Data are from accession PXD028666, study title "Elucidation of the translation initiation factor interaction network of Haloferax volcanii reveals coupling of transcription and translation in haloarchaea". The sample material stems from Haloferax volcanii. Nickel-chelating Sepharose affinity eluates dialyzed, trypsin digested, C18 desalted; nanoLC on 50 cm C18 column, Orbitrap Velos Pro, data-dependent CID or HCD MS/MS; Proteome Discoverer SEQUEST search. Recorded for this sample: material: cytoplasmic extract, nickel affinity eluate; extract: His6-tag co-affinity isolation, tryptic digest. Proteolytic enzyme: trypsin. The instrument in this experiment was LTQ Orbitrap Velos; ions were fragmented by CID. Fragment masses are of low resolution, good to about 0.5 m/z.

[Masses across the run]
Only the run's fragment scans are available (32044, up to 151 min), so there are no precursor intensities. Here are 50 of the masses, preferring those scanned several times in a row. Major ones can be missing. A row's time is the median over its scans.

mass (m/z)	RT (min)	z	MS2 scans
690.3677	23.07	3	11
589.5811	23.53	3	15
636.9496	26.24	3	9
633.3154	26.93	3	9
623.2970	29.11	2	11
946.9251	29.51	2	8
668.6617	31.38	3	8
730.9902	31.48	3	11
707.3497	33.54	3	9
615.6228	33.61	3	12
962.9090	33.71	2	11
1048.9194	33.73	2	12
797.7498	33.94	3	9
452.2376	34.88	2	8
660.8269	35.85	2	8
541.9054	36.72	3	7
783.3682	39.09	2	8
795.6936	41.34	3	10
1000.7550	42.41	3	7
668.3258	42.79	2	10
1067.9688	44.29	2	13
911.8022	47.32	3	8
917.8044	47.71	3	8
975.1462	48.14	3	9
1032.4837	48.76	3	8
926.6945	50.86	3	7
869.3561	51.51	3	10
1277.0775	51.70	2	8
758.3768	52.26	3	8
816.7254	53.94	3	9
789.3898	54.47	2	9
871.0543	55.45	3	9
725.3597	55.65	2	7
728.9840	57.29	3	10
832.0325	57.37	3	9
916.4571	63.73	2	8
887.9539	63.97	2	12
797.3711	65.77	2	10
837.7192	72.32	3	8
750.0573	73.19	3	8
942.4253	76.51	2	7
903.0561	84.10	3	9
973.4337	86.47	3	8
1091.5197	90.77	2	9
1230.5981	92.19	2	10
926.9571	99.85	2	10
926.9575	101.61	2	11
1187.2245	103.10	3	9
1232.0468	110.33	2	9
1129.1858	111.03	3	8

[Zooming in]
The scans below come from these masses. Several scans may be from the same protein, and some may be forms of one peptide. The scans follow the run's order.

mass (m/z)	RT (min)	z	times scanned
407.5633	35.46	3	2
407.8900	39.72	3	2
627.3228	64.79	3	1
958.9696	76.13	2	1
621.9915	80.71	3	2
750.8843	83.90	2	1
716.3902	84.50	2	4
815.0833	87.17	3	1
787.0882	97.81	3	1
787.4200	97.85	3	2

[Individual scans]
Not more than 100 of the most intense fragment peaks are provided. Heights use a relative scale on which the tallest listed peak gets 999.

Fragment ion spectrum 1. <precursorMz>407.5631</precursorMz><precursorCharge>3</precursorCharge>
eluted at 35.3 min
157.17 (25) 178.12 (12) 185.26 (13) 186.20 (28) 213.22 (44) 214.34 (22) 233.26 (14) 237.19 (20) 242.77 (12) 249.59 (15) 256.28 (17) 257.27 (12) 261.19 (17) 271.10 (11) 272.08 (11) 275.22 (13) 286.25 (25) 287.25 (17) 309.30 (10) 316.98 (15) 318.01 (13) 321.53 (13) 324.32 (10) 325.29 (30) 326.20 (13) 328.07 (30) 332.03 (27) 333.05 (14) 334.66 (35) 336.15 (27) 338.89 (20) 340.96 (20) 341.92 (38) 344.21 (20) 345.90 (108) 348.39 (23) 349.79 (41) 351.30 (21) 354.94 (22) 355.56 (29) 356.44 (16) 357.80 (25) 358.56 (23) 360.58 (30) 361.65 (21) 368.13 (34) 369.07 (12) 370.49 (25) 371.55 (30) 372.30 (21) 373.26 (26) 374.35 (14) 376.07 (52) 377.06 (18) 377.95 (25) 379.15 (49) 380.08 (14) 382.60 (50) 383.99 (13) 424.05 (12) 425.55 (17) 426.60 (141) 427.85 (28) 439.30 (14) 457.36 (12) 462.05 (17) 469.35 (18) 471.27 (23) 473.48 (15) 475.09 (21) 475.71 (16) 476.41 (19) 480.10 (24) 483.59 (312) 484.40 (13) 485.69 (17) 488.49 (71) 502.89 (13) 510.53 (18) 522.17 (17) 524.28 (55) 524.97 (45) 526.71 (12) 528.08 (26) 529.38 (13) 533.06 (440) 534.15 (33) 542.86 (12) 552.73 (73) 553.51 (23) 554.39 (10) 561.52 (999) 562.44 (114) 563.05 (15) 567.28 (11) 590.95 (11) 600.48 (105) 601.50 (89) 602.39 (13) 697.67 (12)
Suggested sequence: VGVNGYGTIGKR, probability 98%
Protein: Glyceraldehyde-3-phosphate dehydrogenase (gap, A0A8T5C9X9)
Assigned peaks: y8²⁺ = 426.60, y9²⁺ = 483.59, y10²⁺ = 533.06, y11²⁺ = 561.52

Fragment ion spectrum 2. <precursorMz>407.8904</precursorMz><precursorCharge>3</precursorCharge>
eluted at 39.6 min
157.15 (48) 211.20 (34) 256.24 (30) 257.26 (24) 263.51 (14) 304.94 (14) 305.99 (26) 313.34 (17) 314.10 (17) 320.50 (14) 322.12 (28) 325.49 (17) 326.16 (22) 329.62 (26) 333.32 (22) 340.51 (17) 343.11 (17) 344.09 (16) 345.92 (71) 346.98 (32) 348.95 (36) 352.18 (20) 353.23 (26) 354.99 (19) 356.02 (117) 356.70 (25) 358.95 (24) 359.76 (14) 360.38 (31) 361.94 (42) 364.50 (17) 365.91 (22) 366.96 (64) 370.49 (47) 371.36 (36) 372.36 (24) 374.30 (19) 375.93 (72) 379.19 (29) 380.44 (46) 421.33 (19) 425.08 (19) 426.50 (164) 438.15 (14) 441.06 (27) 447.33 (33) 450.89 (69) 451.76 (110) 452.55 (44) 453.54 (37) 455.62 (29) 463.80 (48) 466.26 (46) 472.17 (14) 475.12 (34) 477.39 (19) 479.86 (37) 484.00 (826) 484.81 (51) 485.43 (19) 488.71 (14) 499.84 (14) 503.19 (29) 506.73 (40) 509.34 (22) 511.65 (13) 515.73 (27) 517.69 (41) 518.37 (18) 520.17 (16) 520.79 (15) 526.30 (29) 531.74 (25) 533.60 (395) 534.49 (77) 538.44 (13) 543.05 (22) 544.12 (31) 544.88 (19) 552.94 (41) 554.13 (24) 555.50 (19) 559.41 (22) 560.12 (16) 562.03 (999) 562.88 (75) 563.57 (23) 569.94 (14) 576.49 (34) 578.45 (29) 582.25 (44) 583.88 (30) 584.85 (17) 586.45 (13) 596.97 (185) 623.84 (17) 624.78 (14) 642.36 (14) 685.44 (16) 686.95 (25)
Suggested sequence: unassigned

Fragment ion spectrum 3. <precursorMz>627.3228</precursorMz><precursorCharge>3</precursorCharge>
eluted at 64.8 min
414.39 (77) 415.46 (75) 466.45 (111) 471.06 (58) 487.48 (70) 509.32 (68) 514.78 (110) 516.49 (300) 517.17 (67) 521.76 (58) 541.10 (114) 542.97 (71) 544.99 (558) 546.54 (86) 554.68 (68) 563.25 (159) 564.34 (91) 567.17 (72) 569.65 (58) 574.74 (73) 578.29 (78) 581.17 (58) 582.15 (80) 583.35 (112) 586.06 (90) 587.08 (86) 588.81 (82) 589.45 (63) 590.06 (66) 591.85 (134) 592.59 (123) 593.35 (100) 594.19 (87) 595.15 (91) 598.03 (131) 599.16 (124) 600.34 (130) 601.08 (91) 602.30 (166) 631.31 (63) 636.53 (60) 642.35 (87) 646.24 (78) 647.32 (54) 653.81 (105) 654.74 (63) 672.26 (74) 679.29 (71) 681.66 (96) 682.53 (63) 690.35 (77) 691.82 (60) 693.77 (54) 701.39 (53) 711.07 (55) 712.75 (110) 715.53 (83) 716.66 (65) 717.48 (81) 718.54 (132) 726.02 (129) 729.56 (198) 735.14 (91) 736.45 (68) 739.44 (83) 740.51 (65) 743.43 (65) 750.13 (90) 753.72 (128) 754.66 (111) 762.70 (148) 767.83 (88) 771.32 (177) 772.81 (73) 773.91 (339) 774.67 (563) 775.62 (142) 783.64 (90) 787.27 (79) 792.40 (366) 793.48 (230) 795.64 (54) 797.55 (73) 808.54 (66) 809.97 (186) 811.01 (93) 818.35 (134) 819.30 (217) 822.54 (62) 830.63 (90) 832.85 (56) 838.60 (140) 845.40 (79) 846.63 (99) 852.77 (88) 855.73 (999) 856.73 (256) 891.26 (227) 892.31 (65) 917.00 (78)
Suggested sequence: VADAVHAQPDM[Oxidation]ELIGVAK, probability 99%
Protein: Glyceraldehyde-3-phosphate dehydrogenase (gap, A0A8T5C9X9)
Assigned peaks: y10²⁺ = 544.99, y6 = 600.34, y7 = 729.56, y14²⁺ = 762.70, b8 = 792.40, b8 M+1 = 793.48, y16²⁺ = 855.73, y17²⁺ = 891.26

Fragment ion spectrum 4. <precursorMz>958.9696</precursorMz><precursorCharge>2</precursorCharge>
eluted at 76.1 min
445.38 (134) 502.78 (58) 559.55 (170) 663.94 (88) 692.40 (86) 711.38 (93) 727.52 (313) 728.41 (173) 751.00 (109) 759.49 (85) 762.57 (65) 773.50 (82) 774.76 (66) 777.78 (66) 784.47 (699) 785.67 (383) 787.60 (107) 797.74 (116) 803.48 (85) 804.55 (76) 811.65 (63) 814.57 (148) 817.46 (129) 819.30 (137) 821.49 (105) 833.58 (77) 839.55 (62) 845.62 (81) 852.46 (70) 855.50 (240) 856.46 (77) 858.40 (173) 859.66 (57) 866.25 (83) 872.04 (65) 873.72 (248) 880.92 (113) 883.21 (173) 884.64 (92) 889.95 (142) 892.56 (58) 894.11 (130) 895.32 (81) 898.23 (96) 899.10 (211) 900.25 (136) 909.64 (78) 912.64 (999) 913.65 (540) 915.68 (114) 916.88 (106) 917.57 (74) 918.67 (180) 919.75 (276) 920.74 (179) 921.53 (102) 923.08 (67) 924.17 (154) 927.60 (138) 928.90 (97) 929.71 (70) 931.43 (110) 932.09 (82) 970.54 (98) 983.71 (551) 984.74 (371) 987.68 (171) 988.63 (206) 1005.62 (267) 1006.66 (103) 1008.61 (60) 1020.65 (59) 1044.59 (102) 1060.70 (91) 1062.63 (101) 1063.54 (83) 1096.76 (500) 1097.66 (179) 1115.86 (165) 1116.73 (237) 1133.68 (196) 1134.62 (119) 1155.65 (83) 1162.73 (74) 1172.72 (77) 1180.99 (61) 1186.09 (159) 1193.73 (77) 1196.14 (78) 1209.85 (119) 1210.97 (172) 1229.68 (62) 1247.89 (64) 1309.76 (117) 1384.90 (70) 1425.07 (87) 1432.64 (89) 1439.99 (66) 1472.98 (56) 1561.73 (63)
Suggested sequence: TDNYDVIIAGAGPAGGQAAR, probability 90%
Protein: Digeranylgeranylglycerophospholipid reductase (HVO_1799, D4GSC3)
Assigned peaks: y4 = 445.38, y6 = 559.55, y8 = 727.52, y8 M+1 = 728.41, y9 = 784.47, y9 M+1 = 785.67, b7-H2O = 803.48, b7 = 821.49, y10 = 855.50, y10 M+1 = 856.46, y11 = 912.64, y11 M+1 = 913.65, b8-NH3 = 917.57, y12 = 983.71, y12 M+1 = 984.74, b9-H2O = 987.68, b9-NH3 = 988.63, b9 = 1005.62, b9 M+1 = 1006.66, b10-H2O = 1044.59, b10 = 1062.63, b10 M+1 = 1063.54, y13 = 1096.76, y13 M+1 = 1097.66, b11-NH3 = 1116.73, b11 = 1133.68, b11 M+1 = 1134.62, a12 = 1162.73, b12-H2O = 1172.72, y14 = 1209.85, b16 = 1472.98

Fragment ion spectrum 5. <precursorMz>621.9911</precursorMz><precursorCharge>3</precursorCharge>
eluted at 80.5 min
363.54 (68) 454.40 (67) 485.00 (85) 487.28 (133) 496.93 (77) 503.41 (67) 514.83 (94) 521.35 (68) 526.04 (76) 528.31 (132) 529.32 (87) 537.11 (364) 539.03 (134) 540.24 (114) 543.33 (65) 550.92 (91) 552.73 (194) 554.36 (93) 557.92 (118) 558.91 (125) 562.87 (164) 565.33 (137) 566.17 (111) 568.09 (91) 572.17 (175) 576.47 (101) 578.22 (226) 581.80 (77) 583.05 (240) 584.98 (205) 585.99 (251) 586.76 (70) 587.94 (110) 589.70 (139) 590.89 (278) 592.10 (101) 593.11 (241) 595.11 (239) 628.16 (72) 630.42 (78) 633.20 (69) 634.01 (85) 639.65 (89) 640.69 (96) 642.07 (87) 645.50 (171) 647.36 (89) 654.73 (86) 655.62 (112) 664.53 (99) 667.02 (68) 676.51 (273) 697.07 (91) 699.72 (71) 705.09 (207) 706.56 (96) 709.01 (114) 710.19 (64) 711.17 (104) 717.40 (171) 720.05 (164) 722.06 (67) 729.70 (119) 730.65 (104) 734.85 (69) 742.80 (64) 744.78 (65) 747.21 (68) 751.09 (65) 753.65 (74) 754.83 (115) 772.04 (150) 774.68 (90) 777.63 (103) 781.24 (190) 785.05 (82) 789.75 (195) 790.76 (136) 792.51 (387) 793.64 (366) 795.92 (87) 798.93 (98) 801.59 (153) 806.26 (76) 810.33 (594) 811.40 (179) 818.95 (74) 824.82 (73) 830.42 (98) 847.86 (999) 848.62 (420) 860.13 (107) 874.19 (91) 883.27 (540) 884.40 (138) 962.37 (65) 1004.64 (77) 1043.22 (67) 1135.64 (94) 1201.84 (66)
Compared with scan 3, this peptide measures about 16.00 Da lighter. Recurring here: scan 3's b8. Moved by the same mass, divided by the ion's charge: scan 3's y10²⁺ to 537.11, y16²⁺ to 847.86, y17²⁺ to 883.27.
Suggested sequence: VADAVHAQPDMELIGVAK, probability 99%
Protein: Glyceraldehyde-3-phosphate dehydrogenase (gap, A0A8T5C9X9)
Assigned peaks: y5 = 487.28, y10²⁺ = 537.11, y13²⁺ = 705.09, b15²⁺ = 774.68, b8 = 792.51, y16²⁺ = 847.86, y17²⁺ = 883.27, b10 = 1004.64, b11 = 1135.64

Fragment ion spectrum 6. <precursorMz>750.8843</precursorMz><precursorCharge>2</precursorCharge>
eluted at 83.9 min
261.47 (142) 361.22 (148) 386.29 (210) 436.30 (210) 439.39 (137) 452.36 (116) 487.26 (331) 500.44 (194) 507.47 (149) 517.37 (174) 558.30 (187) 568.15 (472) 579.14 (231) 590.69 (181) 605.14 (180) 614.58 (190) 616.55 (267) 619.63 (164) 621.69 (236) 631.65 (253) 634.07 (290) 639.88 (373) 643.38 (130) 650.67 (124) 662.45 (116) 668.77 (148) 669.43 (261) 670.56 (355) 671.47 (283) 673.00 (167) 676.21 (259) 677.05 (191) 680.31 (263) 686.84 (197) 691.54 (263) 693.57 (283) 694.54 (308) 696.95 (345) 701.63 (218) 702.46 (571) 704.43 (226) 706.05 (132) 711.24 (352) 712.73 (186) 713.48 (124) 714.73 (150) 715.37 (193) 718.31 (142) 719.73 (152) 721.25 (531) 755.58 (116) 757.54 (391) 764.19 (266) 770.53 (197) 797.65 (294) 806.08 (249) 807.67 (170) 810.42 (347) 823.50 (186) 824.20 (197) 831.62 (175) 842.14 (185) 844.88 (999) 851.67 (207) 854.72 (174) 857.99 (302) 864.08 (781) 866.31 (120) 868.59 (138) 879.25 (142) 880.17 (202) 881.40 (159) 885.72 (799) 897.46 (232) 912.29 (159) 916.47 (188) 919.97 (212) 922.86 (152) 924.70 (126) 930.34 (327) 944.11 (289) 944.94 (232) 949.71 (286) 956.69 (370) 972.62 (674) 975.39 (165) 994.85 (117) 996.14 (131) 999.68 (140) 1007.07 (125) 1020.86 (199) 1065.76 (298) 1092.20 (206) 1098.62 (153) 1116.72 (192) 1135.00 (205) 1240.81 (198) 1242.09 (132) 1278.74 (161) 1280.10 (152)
Suggested sequence: LFVNAAQSYAFNR, probability 90%
Protein: Probable tRNA pseudouridine synthase D (truD, A0A558G7N9)
Assigned peaks: b2 = 261.47, y3 = 436.30, y4 = 507.47, b6 = 616.55, y5 = 670.56, y12²⁺ = 694.54, y6 = 757.54, b8 = 831.62, y7-NH3 = 868.59, y7 = 885.72, y8 = 956.69, b10 = 1065.76, y11 = 1240.81

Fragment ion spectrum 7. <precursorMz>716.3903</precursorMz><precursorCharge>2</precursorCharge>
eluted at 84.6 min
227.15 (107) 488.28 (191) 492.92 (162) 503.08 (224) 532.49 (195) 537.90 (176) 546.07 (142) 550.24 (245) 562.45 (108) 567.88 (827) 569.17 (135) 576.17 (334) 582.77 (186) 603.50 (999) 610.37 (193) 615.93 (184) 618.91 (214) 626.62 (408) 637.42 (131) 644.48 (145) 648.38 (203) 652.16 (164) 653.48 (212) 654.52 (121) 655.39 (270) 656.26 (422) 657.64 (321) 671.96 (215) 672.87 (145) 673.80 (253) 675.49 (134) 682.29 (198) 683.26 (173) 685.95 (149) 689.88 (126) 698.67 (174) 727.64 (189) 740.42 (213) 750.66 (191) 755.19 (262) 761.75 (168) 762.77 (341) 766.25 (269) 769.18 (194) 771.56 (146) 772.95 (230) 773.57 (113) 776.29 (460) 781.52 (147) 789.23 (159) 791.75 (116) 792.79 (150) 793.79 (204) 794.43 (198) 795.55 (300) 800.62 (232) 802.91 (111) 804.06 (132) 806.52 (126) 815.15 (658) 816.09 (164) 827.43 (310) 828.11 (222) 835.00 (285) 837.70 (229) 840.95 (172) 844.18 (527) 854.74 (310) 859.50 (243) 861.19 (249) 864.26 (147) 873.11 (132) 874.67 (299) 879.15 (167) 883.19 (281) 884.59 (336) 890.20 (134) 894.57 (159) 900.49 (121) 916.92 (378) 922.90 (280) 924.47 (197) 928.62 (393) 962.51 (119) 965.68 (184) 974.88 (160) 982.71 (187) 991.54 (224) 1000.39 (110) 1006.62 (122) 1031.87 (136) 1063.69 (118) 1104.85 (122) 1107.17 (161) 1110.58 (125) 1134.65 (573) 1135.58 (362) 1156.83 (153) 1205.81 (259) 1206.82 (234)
Suggested sequence: IIAPLEAEYGVEK, probability 90%
Protein: Glyceraldehyde-3-phosphate dehydrogenase (gap, A0A8T5C9X9)
Assigned peaks: b2 = 227.15, y10²⁺ = 567.88, y11²⁺ = 603.50, b6 = 637.42, y7 = 795.55, y8 = 924.47, b9 = 1000.39, y10 = 1134.65, y10 M+1 = 1135.58

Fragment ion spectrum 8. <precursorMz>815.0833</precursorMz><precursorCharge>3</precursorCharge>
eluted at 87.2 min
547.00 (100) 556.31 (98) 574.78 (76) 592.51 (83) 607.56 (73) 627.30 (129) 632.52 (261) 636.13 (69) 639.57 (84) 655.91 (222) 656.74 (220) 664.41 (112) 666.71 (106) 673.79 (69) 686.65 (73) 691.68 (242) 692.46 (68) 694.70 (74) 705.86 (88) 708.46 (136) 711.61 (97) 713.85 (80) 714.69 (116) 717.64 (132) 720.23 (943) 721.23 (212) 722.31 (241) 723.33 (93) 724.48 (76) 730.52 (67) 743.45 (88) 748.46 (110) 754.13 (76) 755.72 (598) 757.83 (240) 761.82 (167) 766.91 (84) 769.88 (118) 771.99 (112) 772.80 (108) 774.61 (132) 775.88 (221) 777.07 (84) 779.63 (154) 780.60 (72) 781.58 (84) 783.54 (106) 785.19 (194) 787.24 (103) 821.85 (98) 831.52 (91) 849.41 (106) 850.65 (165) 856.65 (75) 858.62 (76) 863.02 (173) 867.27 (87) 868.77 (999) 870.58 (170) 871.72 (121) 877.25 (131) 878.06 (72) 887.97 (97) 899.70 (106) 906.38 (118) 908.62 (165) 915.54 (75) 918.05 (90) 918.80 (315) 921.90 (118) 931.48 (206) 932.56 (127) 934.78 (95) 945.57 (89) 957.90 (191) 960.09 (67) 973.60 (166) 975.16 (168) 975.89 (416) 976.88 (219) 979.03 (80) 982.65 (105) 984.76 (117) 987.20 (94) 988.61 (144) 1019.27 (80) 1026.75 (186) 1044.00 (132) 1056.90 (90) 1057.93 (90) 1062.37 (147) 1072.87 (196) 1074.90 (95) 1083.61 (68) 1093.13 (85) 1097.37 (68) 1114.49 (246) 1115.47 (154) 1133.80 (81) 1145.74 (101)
Suggested sequence: TDNYDVIIAGAGPAGGQAARDLAAR, probability 99%
Protein: Digeranylgeranylglycerophospholipid reductase (HVO_1799, D4GSC3)
Assigned peaks: y13²⁺ = 627.30, y14²⁺ = 655.91, b15²⁺ or b6 = 708.46, y16²⁺ = 720.23, y17²⁺ = 755.72, y19²⁺ = 868.77, y20²⁺ = 918.05, y21²⁺ = 975.89, b10 = 1062.37

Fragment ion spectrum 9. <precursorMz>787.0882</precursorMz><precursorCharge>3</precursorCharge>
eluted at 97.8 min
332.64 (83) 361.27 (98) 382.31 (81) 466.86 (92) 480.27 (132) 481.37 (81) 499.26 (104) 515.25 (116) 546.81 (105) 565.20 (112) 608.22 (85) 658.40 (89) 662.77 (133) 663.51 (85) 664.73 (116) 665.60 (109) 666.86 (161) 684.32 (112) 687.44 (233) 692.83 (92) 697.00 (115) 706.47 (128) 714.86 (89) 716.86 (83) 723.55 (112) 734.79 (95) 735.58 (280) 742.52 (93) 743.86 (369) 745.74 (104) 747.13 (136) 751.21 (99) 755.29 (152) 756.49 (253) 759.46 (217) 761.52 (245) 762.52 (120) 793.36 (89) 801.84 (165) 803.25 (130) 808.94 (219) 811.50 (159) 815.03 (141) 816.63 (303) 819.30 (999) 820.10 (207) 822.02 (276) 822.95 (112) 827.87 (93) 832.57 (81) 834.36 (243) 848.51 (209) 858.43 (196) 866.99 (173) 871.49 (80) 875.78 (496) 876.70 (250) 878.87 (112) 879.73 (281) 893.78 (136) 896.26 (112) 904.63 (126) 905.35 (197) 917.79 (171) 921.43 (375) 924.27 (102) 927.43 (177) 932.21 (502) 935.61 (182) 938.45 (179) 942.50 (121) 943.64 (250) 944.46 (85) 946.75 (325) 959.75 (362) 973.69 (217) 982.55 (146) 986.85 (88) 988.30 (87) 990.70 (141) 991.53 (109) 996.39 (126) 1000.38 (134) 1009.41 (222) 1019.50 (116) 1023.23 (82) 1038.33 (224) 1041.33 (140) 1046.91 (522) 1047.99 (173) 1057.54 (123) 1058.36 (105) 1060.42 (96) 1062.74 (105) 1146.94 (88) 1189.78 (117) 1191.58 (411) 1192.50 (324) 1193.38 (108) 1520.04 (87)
Suggested sequence: GPINDILPNPIEIPSHHGPDVK, probability 99%
Protein: Glyceraldehyde-3-phosphate dehydrogenase (gap, A0A8T5C9X9)
Assigned peaks: y3 = 361.27, b4 = 382.31, y5 = 515.25, y11²⁺ = 608.22, b7 = 723.55, b14²⁺ = 742.52, y15²⁺ = 819.30, y8-H2O = 858.43, y16²⁺ = 875.78, y17²⁺ = 932.21, y19²⁺ = 1046.91, b20²⁺ = 1057.54

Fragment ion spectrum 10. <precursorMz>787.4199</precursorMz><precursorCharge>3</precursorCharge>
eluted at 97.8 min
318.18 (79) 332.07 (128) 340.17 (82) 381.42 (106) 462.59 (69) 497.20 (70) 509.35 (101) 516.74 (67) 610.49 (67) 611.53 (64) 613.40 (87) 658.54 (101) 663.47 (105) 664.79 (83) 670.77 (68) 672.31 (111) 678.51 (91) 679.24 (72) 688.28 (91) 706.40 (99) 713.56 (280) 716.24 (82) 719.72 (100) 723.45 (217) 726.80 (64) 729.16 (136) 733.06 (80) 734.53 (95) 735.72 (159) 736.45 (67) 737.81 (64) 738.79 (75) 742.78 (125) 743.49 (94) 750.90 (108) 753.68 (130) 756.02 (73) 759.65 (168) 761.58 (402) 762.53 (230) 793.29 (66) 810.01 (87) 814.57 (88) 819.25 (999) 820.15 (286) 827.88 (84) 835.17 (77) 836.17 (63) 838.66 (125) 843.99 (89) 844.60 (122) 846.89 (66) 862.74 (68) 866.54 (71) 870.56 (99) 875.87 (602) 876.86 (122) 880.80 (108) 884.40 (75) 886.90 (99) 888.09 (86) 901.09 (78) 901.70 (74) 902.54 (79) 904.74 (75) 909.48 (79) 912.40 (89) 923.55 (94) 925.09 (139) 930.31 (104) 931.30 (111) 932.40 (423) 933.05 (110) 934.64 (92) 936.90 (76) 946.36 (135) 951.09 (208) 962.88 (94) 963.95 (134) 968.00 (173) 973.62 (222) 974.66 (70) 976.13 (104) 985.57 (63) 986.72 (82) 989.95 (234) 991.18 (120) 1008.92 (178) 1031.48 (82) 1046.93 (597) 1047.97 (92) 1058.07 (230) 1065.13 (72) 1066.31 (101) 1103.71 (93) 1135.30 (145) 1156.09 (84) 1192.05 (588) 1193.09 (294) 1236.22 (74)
Against scan 9, this peptide measures about 1.00 Da heavier. Recurring here: that scan's b7, y15²⁺, y16²⁺, y17²⁺ and y19²⁺.
Suggested sequence: GPINDILPN[Deamidated]PIEIPSHHGPDVK, probability 85% / GPINDILPNPIEIPSHHGPDVK selected as M+1, probability 5%
The 1 Da shift has two readings: isotope or deamidation.
Protein: Glyceraldehyde-3-phosphate dehydrogenase (gap, A0A8T5C9X9)
Assigned peaks, taking the likeliest candidate: b5 = 497.20, b6 = 610.49, y13²⁺ = 713.56, b7 = 723.45, y15²⁺ = 819.25, y16²⁺ = 875.87, b17²⁺ or y17-H2O²⁺ = 923.55, y17²⁺ = 932.40, y9 = 973.62, y9 M+1 = 974.66, y19²⁺ = 1046.93, b20²⁺ = 1058.07, y20²⁺ = 1103.71

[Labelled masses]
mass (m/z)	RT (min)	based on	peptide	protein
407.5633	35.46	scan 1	VGVNGYGTIGKR	gap
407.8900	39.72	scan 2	unassigned	-
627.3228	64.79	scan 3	VADAVHAQPDM[Oxidation]ELIGVAK	gap
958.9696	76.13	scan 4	TDNYDVIIAGAGPAGGQAAR	HVO_1799
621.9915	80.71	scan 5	VADAVHAQPDMELIGVAK	gap
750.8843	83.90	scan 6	LFVNAAQSYAFNR	truD
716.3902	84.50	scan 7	IIAPLEAEYGVEK	gap
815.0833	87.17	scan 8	TDNYDVIIAGAGPAGGQAARDLAAR	HVO_1799
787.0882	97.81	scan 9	GPINDILPNPIEIPSHHGPDVK	gap
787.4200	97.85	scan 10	GPINDILPN[Deamidated]PIEIPSHHGPDVK	gap

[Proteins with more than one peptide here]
- Scans 1, 3, 5, 7, 9 and 10: 4 peptides of Glyceraldehyde-3-phosphate dehydrogenase (gap, A0A8T5C9X9). These scans cover residues 4-33, 148-160 and 178-199 of its 355 residues.
- Scans 4 and 8: 2 peptides of Digeranylgeranylglycerophospholipid reductase (HVO_1799, D4GSC3). These scans cover residues 2-26 of its 410 residues.